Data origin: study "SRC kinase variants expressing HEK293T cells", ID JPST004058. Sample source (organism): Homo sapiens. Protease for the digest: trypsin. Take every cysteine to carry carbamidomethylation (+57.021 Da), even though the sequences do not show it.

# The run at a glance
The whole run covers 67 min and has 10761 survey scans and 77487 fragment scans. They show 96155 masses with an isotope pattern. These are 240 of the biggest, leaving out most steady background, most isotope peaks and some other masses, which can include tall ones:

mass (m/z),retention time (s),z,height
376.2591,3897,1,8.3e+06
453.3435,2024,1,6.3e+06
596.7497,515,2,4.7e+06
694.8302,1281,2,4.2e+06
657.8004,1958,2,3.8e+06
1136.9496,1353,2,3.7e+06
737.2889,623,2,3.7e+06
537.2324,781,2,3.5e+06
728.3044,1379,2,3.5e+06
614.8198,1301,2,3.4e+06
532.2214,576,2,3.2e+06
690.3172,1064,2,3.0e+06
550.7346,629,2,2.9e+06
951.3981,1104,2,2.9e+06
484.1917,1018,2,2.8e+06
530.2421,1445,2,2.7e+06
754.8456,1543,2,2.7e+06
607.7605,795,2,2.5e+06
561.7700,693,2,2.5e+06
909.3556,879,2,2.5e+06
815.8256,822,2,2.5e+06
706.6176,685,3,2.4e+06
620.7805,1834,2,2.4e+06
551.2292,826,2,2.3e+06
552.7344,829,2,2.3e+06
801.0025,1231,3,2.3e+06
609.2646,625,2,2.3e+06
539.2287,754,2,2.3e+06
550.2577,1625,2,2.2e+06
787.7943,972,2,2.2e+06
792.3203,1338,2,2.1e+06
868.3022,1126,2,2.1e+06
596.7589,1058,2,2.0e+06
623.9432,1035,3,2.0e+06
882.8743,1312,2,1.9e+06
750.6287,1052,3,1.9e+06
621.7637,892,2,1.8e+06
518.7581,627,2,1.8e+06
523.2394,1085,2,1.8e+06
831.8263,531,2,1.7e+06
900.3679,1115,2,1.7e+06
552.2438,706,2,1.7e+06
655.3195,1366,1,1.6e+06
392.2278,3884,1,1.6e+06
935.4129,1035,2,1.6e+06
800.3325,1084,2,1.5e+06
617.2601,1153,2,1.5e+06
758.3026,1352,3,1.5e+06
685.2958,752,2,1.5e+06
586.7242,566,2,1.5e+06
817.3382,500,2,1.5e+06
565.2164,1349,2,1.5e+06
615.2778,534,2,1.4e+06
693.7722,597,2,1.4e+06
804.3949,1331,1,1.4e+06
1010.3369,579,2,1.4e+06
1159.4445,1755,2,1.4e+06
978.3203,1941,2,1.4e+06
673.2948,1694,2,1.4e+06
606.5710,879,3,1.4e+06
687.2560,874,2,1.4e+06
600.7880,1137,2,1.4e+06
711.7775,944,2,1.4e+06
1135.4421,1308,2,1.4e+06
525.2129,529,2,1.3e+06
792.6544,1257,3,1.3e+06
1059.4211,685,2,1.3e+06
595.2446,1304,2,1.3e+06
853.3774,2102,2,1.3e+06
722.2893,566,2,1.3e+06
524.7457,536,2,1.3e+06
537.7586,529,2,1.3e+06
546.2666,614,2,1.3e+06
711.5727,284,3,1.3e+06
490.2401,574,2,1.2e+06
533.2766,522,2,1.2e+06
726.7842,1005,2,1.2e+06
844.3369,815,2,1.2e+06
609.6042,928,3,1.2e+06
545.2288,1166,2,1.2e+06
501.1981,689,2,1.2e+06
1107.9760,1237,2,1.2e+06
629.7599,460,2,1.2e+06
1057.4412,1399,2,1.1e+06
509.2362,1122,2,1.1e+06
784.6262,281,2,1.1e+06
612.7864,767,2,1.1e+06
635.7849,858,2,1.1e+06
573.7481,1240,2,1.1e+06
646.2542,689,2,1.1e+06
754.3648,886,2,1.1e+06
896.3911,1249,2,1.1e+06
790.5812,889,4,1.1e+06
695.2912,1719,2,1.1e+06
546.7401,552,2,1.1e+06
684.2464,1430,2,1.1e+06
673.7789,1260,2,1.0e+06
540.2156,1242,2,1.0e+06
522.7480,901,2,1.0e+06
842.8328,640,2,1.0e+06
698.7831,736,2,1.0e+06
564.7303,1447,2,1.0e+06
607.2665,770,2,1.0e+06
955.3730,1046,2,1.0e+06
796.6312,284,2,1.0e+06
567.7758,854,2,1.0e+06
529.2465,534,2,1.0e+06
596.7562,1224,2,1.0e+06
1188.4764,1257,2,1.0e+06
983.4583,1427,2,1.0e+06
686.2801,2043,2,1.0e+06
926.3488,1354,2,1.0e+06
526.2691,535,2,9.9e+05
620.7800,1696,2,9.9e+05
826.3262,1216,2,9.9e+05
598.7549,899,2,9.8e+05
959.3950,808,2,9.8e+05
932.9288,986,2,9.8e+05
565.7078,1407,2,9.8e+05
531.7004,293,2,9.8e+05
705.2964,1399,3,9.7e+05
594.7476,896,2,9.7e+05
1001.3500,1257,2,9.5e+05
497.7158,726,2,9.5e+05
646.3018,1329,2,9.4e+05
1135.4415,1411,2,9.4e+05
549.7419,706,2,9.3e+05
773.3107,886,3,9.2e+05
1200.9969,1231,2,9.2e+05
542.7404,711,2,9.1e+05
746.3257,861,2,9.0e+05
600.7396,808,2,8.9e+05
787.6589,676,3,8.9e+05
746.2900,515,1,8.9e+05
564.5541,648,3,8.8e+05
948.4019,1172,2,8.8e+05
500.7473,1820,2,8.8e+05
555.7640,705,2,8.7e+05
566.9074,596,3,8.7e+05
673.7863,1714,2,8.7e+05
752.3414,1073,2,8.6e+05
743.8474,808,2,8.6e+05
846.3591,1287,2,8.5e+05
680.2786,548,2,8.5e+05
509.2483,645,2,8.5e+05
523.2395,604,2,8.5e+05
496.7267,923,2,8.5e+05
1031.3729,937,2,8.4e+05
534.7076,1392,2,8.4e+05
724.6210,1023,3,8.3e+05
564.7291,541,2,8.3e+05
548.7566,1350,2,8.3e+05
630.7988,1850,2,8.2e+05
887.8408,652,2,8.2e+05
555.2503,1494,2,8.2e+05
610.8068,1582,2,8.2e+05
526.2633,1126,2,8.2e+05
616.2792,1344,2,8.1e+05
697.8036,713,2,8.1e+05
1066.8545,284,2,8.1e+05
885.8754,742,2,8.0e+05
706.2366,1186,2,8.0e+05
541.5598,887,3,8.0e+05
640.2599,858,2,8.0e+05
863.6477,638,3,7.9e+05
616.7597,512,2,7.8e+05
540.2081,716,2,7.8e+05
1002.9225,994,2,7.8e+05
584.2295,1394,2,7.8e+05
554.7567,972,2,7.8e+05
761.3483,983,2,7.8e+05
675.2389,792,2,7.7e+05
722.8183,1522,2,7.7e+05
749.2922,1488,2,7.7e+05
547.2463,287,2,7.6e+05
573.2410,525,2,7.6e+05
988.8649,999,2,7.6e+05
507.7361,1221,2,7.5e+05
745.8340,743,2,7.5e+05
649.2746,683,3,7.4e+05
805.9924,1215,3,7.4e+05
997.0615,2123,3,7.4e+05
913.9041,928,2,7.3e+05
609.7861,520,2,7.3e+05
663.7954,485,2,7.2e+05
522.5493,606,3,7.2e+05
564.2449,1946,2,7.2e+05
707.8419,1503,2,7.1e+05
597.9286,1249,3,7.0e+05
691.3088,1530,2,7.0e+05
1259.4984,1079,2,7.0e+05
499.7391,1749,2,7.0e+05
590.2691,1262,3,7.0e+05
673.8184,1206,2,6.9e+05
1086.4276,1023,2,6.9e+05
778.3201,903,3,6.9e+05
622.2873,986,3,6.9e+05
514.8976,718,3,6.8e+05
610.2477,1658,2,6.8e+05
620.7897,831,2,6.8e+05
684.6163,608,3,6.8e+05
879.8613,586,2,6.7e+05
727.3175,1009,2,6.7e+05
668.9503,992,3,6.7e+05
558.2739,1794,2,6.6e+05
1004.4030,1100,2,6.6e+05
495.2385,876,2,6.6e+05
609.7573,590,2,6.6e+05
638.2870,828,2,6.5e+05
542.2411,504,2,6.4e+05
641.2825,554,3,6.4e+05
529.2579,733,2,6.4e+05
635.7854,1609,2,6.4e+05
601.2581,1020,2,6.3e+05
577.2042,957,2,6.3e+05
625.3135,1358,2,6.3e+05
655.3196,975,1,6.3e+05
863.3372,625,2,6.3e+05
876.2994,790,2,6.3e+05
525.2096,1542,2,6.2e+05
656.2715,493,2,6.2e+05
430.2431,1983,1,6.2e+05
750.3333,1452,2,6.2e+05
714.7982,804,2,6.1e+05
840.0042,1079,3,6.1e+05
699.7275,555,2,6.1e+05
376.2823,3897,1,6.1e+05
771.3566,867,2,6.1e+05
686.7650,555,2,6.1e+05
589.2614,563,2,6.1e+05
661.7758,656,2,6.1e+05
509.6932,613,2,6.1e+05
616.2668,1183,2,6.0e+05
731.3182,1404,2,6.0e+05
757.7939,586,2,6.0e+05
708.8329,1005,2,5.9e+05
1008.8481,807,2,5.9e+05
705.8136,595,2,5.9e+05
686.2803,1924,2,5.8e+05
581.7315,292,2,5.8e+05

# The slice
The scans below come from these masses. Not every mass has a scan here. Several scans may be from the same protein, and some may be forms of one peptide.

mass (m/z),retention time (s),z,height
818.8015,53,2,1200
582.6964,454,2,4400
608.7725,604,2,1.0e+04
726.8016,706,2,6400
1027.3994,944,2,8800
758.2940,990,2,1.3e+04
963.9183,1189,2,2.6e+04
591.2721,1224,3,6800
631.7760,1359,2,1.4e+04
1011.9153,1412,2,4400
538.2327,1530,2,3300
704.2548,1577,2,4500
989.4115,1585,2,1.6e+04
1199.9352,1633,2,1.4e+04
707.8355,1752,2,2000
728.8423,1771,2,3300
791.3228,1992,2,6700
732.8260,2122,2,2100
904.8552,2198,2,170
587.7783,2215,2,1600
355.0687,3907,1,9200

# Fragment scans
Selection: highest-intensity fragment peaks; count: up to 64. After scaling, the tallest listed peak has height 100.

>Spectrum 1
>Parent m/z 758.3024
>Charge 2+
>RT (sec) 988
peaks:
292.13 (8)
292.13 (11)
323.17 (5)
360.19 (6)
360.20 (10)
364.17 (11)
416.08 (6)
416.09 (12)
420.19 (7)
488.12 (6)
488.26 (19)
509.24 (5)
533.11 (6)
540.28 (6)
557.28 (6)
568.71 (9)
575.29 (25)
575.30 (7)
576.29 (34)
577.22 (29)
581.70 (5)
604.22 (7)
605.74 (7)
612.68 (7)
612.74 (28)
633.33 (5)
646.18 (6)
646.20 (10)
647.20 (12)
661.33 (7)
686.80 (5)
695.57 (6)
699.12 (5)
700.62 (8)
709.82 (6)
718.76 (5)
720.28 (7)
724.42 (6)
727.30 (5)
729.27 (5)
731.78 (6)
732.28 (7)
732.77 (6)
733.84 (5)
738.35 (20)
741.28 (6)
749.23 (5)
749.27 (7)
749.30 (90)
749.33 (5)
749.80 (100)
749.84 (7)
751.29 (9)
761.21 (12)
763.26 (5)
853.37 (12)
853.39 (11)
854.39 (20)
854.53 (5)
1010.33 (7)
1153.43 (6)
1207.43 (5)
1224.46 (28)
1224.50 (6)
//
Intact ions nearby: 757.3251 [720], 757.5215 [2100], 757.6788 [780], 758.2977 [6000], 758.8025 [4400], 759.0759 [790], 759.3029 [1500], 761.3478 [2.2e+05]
Rank 1: QYAGY[+79.9663]DYSQQGR
Posterior probability: 99%
Other possibilities: none found
Protein: Protein YIPF5 (YIPF5, Q969M3)
Peaks accounted for: 360.20 is y3, 488.26 is y4, 575.29 is y5, 738.35 is y6, 853.39 is y7, 1153.43 is y9, 577.22 is y9^2+, 1224.46 is y10, 612.74 is y10^2+, 292.13 is b2, 420.19 is b4, 557.28 is y5-18, 568.71 is y9-17^2+, 1207.43 is y10-17, 604.22 is y10-17^2+, 646.20 is b5-17, 761.21 is b6-17, 1010.33 is b8-18, 749.30 is parent-18^2+, 749.80 is parent-17^2+, 416.09 is GY[+79.9663]D internal

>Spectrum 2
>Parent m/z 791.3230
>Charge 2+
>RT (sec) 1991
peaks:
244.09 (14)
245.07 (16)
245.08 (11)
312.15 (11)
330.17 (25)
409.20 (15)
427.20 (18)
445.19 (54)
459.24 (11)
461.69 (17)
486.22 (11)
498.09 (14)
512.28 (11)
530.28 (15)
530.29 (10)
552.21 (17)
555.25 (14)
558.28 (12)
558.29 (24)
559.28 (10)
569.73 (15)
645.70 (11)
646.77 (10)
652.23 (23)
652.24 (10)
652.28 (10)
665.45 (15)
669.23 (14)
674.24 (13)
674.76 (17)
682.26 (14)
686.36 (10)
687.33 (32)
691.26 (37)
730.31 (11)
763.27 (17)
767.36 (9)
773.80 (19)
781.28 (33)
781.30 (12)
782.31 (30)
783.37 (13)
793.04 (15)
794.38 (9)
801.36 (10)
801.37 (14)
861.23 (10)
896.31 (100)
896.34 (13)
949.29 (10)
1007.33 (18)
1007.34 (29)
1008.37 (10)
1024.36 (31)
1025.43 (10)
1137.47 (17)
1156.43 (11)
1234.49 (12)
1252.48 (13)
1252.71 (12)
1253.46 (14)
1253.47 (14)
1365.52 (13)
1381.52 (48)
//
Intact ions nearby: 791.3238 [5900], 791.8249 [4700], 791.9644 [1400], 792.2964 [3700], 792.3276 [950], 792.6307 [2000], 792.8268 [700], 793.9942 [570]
Rank 1: SLEDLQDEY[+79.9663]DFK
Posterior probability: 99%
Other possibilities: none found
Protein: Signal transducer and activator of transcription 1-alpha/beta (STAT1, P42224)
Peaks accounted for: 409.20 is y3, 652.24 is y4, 781.28 is y5, 896.31 is y6, 1024.36 is y7, 1252.48 is y9, 1381.52 is y10, 691.26 is y10^2+, 330.17 is b3, 445.19 is b4, 558.28 is b5, 801.36 is b7, 763.27 is y5-18, 1007.34 is y7-17, 682.26 is y10-18^2+, 312.15 is b3-18, 530.28 is a5, 782.31 is parent-18^2+, 486.22 is EDLQ internal

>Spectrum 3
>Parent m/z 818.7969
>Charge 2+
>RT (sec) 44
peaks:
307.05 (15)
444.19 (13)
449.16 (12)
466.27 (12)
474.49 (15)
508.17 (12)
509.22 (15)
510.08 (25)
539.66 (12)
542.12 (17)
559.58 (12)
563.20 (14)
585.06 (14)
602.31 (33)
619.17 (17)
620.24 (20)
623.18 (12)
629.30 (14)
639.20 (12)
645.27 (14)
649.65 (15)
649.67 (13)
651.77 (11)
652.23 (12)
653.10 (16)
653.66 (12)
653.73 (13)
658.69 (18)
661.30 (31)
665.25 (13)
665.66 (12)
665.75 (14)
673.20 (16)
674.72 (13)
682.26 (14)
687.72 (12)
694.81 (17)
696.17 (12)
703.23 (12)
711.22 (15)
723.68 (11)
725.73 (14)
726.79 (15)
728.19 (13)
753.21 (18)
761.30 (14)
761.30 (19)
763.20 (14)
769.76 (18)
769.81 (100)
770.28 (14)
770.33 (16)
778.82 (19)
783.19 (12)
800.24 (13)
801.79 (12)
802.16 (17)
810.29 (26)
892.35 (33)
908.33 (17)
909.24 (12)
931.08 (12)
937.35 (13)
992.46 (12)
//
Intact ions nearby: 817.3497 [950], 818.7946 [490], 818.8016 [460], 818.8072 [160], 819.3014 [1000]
Rank 1: NKNS[+79.9663]DGGS[+79.9663]DPETQK
Posterior probability: 60%
Other possibilities: none found
Protein: WW domain-binding protein 4 (WBP4, O75554), if the peptide is right
Peaks accounted for: 602.31 is y5, 639.20 is b5, 673.20 is b12-17^2+, 769.81 is parent-98^2+, 810.29 is parent-17^2+

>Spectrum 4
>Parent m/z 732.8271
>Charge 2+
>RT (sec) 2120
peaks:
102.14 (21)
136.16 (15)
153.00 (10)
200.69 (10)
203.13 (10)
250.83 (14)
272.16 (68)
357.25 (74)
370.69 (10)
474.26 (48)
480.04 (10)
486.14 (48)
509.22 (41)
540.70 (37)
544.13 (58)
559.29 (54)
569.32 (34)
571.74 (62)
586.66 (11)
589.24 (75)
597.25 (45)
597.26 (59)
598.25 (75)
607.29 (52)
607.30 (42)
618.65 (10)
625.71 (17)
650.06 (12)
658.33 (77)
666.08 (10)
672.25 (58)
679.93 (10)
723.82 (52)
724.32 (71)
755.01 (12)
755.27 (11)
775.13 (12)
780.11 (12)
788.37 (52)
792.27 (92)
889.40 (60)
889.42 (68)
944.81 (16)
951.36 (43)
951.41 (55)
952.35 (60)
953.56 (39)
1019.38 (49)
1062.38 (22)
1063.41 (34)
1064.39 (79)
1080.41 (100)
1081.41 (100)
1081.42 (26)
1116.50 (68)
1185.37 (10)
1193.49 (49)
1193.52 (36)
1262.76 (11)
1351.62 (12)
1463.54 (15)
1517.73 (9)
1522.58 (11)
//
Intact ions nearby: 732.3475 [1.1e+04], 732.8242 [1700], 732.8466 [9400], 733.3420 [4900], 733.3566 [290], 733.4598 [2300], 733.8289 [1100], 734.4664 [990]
Rank 1: SAIIETY[+79.9663]VMDSR
Posterior probability: 90%
Other possibilities: none found
Protein: GRIP1-associated protein 1 (GRIPAP1, Q4V328)
Peaks accounted for: 607.29 is y5, 951.36 is y7, 1080.41 is y8, 540.70 is y8^2+, 1193.49 is y9, 597.25 is y9^2+, 272.16 is b3, 1062.38 is y8-18, 723.82 is parent-18^2+, 724.32 is parent-17^2+, 1081.41 is y8 isotope

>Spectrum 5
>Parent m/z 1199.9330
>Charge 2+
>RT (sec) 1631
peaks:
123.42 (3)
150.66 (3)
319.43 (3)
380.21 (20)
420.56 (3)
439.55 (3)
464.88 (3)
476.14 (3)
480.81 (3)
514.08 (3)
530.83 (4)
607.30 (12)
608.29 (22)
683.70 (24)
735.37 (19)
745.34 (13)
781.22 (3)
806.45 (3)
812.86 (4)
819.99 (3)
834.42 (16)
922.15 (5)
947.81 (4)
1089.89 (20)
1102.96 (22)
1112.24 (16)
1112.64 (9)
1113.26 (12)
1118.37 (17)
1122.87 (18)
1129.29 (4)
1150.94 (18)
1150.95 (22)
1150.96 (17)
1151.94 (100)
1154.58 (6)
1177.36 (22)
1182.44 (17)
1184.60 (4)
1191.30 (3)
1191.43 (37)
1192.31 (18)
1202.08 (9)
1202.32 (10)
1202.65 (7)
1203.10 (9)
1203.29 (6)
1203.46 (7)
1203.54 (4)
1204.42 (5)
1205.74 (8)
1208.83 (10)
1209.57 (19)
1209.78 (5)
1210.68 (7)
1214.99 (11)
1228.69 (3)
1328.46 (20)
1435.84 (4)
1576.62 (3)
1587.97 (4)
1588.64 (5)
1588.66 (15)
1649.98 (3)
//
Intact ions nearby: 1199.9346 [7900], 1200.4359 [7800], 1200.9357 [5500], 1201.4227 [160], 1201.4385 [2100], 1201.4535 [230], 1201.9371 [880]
Rank 1: YGGDS[+79.9663]DHPS[+79.9663]DGETSVQPMMTK
Posterior probability: 45%
Other possibilities: YGGDS[+79.9663]DHPSDGETS[+79.9663]VQPMMTK (confidence 20%); Y[+79.9663]GGDSDHPS[+79.9663]DGETSVQPMMTK (confidence 5%); YGGDSDHPS[+79.9663]DGETS[+79.9663]VQPMMTK (confidence 5%)
These differ only in where the modification sits.
Protein: Microprocessor complex subunit DGCR8 (DGCR8, Q8WYQ5), if the peptide is right
Fragments explained for the leading candidate: 607.30 is y5, 735.37 is y6, 834.42 is y7, 1089.89 is y19^2+, 1191.30 is b10, 745.34 is y14-98^2+, 1118.37 is b20-17^2+, 1150.95 is parent-98^2+, 1191.43 is parent-17^2+

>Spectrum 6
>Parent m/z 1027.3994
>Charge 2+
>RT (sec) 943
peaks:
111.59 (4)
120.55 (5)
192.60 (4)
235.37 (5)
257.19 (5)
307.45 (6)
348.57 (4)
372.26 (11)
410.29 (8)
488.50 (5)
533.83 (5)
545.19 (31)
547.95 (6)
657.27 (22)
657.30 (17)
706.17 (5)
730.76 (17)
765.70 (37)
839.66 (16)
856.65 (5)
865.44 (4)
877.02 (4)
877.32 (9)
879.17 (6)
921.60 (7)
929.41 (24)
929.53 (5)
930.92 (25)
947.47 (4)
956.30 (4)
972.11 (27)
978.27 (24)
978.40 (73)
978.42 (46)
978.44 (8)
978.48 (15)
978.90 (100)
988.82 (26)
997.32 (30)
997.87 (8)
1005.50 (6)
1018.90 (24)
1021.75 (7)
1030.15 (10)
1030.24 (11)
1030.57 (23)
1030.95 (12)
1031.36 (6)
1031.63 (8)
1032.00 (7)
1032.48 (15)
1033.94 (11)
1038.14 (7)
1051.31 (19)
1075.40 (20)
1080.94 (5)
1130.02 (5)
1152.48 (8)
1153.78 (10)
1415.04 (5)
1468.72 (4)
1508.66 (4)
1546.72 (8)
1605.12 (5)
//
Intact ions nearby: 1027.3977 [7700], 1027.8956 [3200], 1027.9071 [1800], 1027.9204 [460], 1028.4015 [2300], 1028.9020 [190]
Rank 1: S[+79.9663]EEISESES[+79.9663]EETNAPKK
Posterior probability: 20%
Other possibilities: S[+79.9663]EEISESESEET[+79.9663]NAPKK (confidence 15%); S[+79.9663]EEISES[+79.9663]ESEETNAPKK (confidence 10%); S[+79.9663]EEIS[+79.9663]ESESEETNAPKK (confidence 10%)
These differ only in where the modification sits.
Protein: Atrophin-1 (ATN1, P54259), if the peptide is right
Fragments explained for the leading candidate: 372.26 is y3, 657.27 is b6-98, 978.40 is parent-98^2+, 1018.90 is parent-17^2+

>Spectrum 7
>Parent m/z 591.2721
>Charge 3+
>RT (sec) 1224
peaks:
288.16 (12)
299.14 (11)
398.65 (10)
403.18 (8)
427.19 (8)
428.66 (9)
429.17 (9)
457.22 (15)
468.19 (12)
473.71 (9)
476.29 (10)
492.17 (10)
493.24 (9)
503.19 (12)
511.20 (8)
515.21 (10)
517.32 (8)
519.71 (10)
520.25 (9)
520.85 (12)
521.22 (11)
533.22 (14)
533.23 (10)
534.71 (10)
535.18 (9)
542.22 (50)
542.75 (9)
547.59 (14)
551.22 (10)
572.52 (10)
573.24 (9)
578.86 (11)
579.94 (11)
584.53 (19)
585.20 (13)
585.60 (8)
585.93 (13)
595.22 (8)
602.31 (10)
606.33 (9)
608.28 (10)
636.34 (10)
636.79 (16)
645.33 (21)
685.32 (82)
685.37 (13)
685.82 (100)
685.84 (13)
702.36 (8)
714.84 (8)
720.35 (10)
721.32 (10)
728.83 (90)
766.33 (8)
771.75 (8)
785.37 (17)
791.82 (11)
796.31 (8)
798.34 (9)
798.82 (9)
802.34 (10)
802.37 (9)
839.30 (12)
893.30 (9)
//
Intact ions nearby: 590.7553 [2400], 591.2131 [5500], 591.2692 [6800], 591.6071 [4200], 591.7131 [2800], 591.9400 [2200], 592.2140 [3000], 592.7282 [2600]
Rank 1: DSLSPGQERPY[+79.9663]STVR
Posterior probability: 95%
Other possibilities: none found
Protein: Proline-, glutamic acid- and leucine-rich protein 1 (PELP1, Q8IZL8)
Peaks accounted for: 802.34 is y6, 608.28 is y9^2+, 636.79 is y10^2+, 728.83 is y12^2+, 785.37 is y13^2+, 403.18 is b4, 685.32 is b7, 288.16 is a3, 585.60 is parent-17^3+, 585.93 is parent-17^3+ isotope

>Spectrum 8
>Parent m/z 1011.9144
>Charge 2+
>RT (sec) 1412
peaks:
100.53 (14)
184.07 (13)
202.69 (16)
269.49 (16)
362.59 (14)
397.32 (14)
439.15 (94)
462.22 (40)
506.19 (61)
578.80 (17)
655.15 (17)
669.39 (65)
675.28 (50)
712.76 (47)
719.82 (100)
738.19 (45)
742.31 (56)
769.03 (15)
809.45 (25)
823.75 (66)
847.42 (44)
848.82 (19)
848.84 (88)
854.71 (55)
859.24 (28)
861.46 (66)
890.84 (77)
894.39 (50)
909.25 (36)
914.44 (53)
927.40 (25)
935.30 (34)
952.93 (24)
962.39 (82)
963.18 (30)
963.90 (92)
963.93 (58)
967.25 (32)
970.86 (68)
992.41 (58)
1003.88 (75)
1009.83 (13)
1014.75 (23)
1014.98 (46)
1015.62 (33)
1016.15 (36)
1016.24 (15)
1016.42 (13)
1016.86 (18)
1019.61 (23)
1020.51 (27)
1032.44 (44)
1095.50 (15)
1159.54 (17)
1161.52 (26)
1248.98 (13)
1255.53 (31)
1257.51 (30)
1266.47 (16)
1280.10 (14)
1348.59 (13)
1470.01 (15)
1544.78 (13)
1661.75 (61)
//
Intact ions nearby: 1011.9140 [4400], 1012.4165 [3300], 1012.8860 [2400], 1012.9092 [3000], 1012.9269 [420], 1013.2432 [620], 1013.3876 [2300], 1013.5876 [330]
Rank 1: IEENS[+79.9663]LKEEES[+79.9663]IEGEK
Posterior probability: 90%
Other possibilities: none found
Protein: Chromodomain-helicase-DNA-binding protein 4 (CHD4, Q14839)
Peaks accounted for: 462.22 is y4, 742.31 is y6, 1257.51 is y10, 890.84 is y14^2+, 894.39 is b7, 1159.54 is y10-98

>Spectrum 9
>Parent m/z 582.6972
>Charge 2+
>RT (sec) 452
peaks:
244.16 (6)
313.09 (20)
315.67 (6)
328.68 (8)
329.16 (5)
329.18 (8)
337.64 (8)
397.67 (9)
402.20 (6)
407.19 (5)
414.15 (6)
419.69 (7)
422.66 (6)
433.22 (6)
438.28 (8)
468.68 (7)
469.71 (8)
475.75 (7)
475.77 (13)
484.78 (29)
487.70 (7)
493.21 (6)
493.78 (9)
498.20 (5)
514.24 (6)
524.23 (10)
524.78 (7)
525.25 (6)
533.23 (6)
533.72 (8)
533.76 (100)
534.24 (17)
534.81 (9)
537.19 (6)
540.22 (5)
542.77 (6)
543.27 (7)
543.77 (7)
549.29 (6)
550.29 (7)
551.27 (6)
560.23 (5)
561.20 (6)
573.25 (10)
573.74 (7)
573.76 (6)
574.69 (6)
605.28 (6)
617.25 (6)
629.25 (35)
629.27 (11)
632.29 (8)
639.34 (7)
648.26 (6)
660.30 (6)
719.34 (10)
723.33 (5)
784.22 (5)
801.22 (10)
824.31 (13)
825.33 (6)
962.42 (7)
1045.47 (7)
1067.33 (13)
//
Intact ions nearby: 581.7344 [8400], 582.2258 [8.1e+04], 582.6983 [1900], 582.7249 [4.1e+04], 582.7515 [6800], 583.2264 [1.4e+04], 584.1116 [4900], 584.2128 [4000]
Rank 1: PY[+79.9663]GCNECGK
Posterior probability: 35%
Other possibilities: PY[+79.9663]ACNDCGK (confidence 20%); PY[+79.9663]ECNGCGK (confidence 10%); PY[+79.9663]DCGQCGK (confidence 10%)
More than one sequence is compatible with the scan.
Protein: Zinc finger protein OZF (ZNF146, Q15072) (or a close relative), if the peptide is right
Fragments explained for the leading candidate: 493.21 is y4, 824.31 is y7, 1067.33 is y8, 801.22 is b6, 784.22 is b6-17, 313.09 is a2, 533.72 is parent-98^2+

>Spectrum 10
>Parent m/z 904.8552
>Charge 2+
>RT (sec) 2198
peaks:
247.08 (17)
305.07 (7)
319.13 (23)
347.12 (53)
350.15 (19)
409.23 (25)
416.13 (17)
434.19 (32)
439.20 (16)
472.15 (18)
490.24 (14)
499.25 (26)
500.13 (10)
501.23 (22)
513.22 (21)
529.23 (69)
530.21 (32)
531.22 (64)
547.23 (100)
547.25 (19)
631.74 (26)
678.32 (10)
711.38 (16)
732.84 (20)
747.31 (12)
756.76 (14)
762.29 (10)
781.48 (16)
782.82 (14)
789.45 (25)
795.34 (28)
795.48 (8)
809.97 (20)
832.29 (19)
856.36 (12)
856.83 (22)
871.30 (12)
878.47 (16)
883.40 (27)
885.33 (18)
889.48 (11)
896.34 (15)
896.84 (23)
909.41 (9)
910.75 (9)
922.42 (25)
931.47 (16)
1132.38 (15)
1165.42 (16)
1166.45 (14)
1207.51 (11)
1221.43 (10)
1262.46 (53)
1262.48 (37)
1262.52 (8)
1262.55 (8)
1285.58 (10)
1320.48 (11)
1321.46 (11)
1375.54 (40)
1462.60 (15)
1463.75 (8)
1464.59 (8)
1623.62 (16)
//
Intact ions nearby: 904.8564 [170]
Rank 1: WCSLPY[+79.9663]EDSTWER
Posterior probability: 99%
Other possibilities: none found
Protein: Chromodomain-helicase-DNA-binding protein 7 (CHD7, Q9P2D1)
Peaks accounted for: 490.24 is y3, 678.32 is y5, 1165.42 is y8, 1262.46 is y9, 631.74 is y9^2+, 1375.54 is y10, 1462.60 is y11, 347.12 is b2, 547.23 is b4, 416.13 is b3-18, 529.23 is b4-18, 896.34 is parent-17^2+, 896.84 is parent-17^2+ isotope

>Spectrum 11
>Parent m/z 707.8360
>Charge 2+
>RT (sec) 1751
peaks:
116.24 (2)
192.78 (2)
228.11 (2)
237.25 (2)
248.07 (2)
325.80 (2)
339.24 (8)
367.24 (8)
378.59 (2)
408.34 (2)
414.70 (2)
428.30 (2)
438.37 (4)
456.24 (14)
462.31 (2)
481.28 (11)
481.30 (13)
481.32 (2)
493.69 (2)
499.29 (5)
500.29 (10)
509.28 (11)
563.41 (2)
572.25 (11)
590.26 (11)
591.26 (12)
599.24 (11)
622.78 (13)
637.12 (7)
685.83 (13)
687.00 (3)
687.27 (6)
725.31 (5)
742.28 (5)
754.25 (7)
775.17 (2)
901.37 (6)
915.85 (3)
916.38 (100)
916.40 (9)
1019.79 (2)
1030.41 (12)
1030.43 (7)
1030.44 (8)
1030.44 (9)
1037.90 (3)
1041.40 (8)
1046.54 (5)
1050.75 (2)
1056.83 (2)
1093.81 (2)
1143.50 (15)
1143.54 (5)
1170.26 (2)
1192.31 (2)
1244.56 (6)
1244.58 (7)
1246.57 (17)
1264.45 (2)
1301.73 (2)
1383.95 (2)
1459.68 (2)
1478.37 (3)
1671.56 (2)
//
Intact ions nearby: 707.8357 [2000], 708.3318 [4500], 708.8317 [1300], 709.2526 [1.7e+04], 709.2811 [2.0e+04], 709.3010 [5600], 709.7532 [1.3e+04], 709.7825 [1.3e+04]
Rank 1: AVTLNPDNSY[+79.9663]IK
Posterior probability: 90%
Other possibilities: none found
Protein: Interferon-induced protein with tetratricopeptide repeats 5 (IFIT5, Q13325)
Peaks accounted for: 590.26 is y4, 916.38 is y7, 1030.43 is y8, 1143.50 is y9, 572.25 is y9^2+, 1244.56 is y10, 622.78 is y10^2+, 499.29 is b5, 687.27 is y5-17, 367.24 is b4-18, 481.28 is b5-18

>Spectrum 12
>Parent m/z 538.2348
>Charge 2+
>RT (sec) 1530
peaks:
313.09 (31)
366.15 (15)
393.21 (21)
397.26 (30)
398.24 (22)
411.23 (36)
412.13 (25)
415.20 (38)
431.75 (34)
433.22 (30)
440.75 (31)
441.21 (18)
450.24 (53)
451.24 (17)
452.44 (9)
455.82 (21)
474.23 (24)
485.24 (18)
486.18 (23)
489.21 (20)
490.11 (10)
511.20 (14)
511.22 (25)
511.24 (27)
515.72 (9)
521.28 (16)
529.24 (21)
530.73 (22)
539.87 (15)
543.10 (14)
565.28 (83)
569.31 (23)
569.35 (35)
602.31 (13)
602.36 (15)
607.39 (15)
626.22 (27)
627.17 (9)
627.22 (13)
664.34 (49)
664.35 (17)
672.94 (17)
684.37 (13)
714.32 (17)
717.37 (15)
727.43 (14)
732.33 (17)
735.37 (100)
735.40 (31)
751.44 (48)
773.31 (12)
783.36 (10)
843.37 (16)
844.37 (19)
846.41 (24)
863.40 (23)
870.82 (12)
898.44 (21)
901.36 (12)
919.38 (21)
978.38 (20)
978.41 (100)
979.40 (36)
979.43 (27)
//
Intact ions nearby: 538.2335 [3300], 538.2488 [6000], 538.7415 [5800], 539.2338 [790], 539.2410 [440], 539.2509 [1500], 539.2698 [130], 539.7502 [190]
Rank 1: PY[+79.9663]AVDFQR
Posterior probability: 99%
Other possibilities: none found
Protein: 1,4-alpha-glucan-branching enzyme (GBE1, Q04446)
Peaks accounted for: 450.24 is y3, 565.28 is y4, 664.34 is y5, 735.37 is y6, 978.41 is y7, 412.13 is b3, 511.20 is b4, 626.22 is b5, 901.36 is b7, 433.22 is y3-17, 717.37 is y6-18, 313.09 is a2, 529.24 is parent-18^2+

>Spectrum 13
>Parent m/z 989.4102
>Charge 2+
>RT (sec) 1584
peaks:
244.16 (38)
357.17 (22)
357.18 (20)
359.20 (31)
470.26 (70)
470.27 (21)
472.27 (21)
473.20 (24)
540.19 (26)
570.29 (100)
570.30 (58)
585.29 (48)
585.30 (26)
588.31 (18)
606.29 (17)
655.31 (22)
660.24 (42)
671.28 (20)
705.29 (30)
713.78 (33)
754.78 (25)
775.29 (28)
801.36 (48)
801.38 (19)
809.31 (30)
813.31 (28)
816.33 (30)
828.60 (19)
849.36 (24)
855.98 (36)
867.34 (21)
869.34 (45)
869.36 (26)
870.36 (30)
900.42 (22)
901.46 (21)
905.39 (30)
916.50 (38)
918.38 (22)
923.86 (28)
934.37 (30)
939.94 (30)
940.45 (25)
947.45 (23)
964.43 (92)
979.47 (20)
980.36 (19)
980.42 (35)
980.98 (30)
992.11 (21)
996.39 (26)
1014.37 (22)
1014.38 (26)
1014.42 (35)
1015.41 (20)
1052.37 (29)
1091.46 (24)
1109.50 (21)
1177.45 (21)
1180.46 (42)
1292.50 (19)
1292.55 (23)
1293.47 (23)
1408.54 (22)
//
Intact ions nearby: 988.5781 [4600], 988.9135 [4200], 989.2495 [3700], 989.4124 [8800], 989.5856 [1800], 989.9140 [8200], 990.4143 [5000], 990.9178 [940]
Rank 1: LQDLDTDYGSGY[+79.9663]PNDPK
Posterior probability: 98%
Other possibilities: none found
Protein: Ribonuclease H2 subunit A (RNASEH2A, O75792)
Peaks accounted for: 244.16 is y2, 359.20 is y3, 570.29 is y5, 813.31 is y6, 870.36 is y7, 1014.38 is y9, 1177.45 is y10, 1292.50 is y11, 754.78 is y13^2+, 357.17 is b3, 470.26 is b4, 585.29 is b5, 801.36 is b7, 964.43 is b8, 1408.54 is b12, 996.39 is y9-18, 923.86 is y16-18^2+, 1091.46 is b10-17, 980.42 is parent-18^2+

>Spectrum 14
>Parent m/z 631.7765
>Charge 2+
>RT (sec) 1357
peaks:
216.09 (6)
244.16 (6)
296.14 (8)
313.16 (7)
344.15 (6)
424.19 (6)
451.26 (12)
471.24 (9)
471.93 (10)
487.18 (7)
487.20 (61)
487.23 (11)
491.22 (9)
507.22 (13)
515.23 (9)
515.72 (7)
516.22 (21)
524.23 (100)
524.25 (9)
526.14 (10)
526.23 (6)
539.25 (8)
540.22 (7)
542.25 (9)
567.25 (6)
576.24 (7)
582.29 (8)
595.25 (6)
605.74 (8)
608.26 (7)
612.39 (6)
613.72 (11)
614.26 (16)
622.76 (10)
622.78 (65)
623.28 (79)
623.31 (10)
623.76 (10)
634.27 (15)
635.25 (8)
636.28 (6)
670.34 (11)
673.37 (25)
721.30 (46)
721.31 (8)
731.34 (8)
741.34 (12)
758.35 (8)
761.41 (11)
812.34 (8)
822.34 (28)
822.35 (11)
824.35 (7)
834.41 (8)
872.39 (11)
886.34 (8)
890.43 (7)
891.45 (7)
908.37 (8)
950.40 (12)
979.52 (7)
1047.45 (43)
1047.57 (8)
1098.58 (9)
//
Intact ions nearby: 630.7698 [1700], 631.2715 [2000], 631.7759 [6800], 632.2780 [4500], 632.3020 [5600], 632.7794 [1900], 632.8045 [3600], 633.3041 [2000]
Rank 1: QSPQTSFPY[+79.9663]K
Posterior probability: 99%
Other possibilities: none found
Protein: MAP7 domain-containing protein 3 (MAP7D3, Q8IWC1)
Peaks accounted for: 487.20 is y3, 634.27 is y4, 721.30 is y5, 822.34 is y6, 950.40 is y7, 1047.45 is y8, 524.23 is y8^2+, 216.09 is b2, 313.16 is b3, 542.25 is b5, 515.23 is y8-18^2+, 515.72 is y8-17^2+, 524.25 is b5-18, 758.35 is b7-18, 622.78 is parent-18^2+, 623.28 is parent-17^2+

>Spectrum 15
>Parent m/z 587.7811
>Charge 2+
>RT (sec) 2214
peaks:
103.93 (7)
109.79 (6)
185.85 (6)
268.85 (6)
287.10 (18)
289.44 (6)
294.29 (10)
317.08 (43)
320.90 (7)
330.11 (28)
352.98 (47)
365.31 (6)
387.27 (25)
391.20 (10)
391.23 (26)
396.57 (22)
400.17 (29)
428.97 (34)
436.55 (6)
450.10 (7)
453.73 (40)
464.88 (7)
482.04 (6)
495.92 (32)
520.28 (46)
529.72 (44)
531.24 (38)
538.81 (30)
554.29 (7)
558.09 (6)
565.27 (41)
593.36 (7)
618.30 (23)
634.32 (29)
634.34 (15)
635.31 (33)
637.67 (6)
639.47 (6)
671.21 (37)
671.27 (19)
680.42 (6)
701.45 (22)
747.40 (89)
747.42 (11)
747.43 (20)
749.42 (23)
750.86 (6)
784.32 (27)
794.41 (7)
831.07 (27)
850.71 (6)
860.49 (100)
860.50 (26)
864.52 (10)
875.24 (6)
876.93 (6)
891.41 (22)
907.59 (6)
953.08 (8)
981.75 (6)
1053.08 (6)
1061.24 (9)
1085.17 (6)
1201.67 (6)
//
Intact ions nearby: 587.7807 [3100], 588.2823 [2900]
Rank 1: Y[+79.9663]AILNEPFK
Posterior probability: 99%
Other possibilities: none found
Protein: Chromodomain-helicase-DNA-binding protein 4 (CHD4, Q14839)
Peaks accounted for: 391.23 is y3, 520.28 is y4, 634.32 is y5, 747.40 is y6, 860.49 is y7, 784.32 is b6, 400.17 is a3

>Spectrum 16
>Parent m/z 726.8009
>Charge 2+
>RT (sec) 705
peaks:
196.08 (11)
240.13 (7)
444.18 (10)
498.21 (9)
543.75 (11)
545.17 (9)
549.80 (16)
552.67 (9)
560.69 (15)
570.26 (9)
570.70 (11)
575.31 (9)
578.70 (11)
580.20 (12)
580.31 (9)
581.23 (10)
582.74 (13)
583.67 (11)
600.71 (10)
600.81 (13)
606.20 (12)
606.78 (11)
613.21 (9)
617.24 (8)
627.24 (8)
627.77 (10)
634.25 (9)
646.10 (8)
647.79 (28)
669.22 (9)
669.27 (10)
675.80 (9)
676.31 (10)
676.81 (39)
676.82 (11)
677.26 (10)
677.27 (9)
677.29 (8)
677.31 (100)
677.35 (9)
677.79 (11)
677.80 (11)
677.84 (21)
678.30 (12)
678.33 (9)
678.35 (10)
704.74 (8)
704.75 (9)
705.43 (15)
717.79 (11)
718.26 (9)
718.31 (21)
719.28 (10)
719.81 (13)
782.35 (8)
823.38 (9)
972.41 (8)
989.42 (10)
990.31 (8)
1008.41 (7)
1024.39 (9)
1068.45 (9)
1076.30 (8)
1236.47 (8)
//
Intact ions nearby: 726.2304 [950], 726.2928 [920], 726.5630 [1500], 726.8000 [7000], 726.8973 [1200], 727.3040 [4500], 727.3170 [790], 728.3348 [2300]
Rank 1: HGQEEAAQSPY[+79.9663]R
Posterior probability: 40%
Other possibilities: HGQEEAAQS[+79.9663]PYR (confidence 15%)
These differ only in where the modification sits.
Protein: F-box only protein 6 (FBXO6, Q9NRD1), if the peptide is right
Fragments explained for the leading candidate: 581.23 is b5, 634.25 is b6-18, 677.80 is parent-98^2+, 717.79 is parent-18^2+, 678.30 is parent-98^2+ isotope

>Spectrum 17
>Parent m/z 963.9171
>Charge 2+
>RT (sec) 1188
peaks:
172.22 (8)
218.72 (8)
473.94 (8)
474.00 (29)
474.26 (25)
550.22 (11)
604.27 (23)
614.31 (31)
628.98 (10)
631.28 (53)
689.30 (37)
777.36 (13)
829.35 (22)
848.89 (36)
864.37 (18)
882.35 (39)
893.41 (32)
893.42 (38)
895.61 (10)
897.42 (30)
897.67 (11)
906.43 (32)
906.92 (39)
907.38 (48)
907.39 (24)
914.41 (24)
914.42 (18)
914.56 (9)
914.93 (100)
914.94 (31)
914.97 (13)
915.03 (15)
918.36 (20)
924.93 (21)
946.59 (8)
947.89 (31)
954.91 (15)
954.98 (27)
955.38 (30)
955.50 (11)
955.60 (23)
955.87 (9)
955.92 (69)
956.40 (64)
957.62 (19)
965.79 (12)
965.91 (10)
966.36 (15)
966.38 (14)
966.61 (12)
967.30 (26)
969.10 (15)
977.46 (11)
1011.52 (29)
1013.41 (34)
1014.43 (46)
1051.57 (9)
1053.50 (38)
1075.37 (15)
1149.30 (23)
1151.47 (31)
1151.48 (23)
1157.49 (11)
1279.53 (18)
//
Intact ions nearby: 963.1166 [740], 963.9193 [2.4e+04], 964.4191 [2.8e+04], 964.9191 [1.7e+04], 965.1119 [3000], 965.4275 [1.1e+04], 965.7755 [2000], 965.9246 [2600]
Rank 1: NSNFSVQHPSSTS[+79.9663]PTEK
Posterior probability: 50%
Other possibilities: NSNFSVQHPS[+79.9663]STSPTEK (confidence 15%); NSNFSVQHPSS[+79.9663]TSPTEK (confidence 15%); NSNFSVQHPSST[+79.9663]SPTEK (confidence 10%)
These differ only in where the modification sits.
Protein: DNA excision repair protein ERCC-6 (ERCC6, Q03468)
Fragments explained for the leading candidate: 474.26 is y4, 829.35 is y7, 1013.41 is y9, 689.30 is y12^2+, 550.22 is b5, 777.36 is b7, 914.41 is b8, 631.28 is b6-18, 882.35 is b16-17^2+, 914.93 is parent-98^2+, 954.91 is parent-18^2+, 955.38 is parent-17^2+

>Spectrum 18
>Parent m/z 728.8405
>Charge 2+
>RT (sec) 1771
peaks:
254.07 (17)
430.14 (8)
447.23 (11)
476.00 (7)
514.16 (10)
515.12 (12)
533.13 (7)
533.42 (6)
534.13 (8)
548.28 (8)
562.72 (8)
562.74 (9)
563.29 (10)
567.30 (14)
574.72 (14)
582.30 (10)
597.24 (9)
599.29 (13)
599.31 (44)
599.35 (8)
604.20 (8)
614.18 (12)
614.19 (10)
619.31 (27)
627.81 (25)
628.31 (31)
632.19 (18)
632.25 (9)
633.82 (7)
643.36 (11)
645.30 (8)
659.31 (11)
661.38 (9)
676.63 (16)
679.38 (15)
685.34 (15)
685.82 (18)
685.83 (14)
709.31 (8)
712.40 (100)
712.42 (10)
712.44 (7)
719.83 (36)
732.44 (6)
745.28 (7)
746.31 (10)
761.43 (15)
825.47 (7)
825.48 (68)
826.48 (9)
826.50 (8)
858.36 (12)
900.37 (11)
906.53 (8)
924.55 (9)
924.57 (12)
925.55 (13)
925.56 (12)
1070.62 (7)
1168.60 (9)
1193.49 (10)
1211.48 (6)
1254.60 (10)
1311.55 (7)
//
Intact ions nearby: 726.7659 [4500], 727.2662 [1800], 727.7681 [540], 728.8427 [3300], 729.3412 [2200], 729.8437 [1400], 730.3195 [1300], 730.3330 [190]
Rank 1: SDSY[+79.9663]VLLEHSVK
Posterior probability: 99%
Other possibilities: none found
Protein: Anaphase-promoting complex subunit 5 (ANAPC5, Q9UJX4)
Peaks accounted for: 599.31 is y5, 712.40 is y6, 825.48 is y7, 924.55 is y8, 1254.60 is y10, 627.81 is y10^2+, 685.34 is y11^2+, 533.13 is b4, 632.19 is b5, 745.28 is b6, 858.36 is b7, 562.74 is b9^2+, 1211.48 is b10, 906.53 is y8-18, 619.31 is y10-17^2+, 515.12 is b4-18, 614.19 is b5-18, 1193.49 is b10-18, 597.24 is b10-18^2+, 604.20 is a5, 719.83 is parent-18^2+, 430.14 is SY[+79.9663]V internal, 628.31 is y10^2+ isotope

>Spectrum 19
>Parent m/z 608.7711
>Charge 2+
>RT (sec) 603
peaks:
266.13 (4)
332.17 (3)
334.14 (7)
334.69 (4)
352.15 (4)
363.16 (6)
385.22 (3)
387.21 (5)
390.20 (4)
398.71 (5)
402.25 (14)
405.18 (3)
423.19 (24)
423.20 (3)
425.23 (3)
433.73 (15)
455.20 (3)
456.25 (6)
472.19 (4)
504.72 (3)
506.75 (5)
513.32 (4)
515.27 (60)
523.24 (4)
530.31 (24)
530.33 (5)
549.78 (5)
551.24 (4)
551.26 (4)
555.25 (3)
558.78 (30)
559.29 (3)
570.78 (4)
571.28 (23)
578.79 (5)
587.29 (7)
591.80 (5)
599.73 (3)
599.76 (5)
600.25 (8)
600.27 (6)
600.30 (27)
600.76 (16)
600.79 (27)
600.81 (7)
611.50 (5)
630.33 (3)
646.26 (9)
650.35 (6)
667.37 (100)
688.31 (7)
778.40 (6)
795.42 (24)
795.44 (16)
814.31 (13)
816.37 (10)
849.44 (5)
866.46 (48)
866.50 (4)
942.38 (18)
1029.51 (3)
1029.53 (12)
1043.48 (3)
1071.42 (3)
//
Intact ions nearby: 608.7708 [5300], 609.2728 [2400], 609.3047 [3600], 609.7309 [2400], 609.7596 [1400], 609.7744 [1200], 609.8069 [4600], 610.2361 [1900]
Rank 1: RLADDY[+79.9663]QQK
Posterior probability: 90%
Other possibilities: none found
Protein: MAP7 domain-containing protein 3 (MAP7D3, Q8IWC1)
Peaks accounted for: 646.26 is y4, 456.25 is b4, 571.28 is b5, 814.31 is b6, 942.38 is b7, 385.22 is y3-18, 599.76 is parent-18^2+, 600.25 is parent-17^2+, 600.27 is parent-18^2+ isotope
Further peaks fit a co-eluting peptide: TSYAQHQQVR [z=2] - 352.15 is b3, 402.25 is y3, 423.19 is b4, 530.31 is y4, 551.24 is b5, 667.37 is y5, 688.31 is b6, 795.42 is y6, 816.37 is b7, 866.46 is y7, 1029.53 is y8

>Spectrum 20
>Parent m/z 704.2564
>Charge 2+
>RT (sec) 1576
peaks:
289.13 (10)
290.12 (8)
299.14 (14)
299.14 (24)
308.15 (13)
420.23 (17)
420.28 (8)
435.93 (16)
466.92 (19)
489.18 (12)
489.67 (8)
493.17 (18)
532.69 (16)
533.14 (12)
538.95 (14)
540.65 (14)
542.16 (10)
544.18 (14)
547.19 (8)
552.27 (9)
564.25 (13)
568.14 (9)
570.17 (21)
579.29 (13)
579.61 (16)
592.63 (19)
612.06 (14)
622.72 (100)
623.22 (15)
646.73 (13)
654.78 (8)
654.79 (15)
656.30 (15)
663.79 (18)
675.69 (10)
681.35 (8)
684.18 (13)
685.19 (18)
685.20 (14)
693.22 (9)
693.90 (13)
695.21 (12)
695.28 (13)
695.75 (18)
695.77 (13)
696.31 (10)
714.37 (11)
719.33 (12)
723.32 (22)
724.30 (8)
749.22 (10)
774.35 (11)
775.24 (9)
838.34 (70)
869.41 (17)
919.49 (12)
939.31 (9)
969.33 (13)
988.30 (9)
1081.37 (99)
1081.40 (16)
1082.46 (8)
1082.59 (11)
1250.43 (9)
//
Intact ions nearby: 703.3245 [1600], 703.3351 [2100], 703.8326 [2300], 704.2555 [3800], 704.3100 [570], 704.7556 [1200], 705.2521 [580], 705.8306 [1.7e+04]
Rank 1: YYY[+79.9663]DGDMICK
Posterior probability: 99%
Other possibilities: none found
Protein: GA-binding protein alpha chain (GABPA, Q06546)
Peaks accounted for: 420.23 is y3, 723.32 is y6, 838.34 is y7, 1081.37 is y8, 622.72 is y9^2+, 570.17 is b3, 685.19 is b4, 289.13 is y2-18, 290.12 is y2-17, 299.14 is a2, 542.16 is a3, 695.75 is parent-17^2+

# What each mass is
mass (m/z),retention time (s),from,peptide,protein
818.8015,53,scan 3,NKNS[+79.9663]DGGS[+79.9663]DPETQK (uncertain),"WBP4, if the peptide is right"
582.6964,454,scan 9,PY[+79.9663]GCNECGK (only a guess),"ZNF146 (or a close relative), if the peptide is right"
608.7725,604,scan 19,RLADDY[+79.9663]QQK,MAP7D3
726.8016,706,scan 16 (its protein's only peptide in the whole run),HGQEEAAQSPY[+79.9663]R (only a guess),"FBXO6, if the peptide is right (rests on one peptide)"
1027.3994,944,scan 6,S[+79.9663]EEISESES[+79.9663]EETNAPKK (only a guess),"ATN1, if the peptide is right"
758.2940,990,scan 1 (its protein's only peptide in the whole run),QYAGY[+79.9663]DYSQQGR,YIPF5 (rests on one peptide)
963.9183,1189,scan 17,NSNFSVQHPSSTS[+79.9663]PTEK (site uncertain),ERCC6
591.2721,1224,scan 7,DSLSPGQERPY[+79.9663]STVR,PELP1
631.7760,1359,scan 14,QSPQTSFPY[+79.9663]K,MAP7D3
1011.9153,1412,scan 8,IEENS[+79.9663]LKEEES[+79.9663]IEGEK,CHD4
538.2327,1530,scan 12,PY[+79.9663]AVDFQR,GBE1
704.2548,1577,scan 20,YYY[+79.9663]DGDMICK,GABPA
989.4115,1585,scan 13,LQDLDTDYGSGY[+79.9663]PNDPK,RNASEH2A
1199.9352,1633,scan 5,YGGDS[+79.9663]DHPS[+79.9663]DGETSVQPMMTK (only a guess),"DGCR8, if the peptide is right"
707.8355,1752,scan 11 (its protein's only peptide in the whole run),AVTLNPDNSY[+79.9663]IK,IFIT5 (rests on one peptide)
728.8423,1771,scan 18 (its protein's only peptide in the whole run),SDSY[+79.9663]VLLEHSVK,ANAPC5 (rests on one peptide)
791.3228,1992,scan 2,SLEDLQDEY[+79.9663]DFK,STAT1
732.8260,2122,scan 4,SAIIETY[+79.9663]VMDSR,GRIPAP1
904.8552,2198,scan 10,WCSLPY[+79.9663]EDSTWER,CHD7
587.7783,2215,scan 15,Y[+79.9663]AILNEPFK,CHD4
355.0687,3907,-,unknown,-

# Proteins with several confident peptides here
- Scans 8 and 15: 2 peptides of Chromodomain-helicase-DNA-binding protein 4 (CHD4, Q14839). These scans cover residues 1566-1581 and 1758-1766 of its 1912 residues.
- Scans 14 and 19: 2 peptides of MAP7 domain-containing protein 3 (MAP7D3, Q8IWC1). These scans cover residues 154-162 and 532-541 of its 876 residues.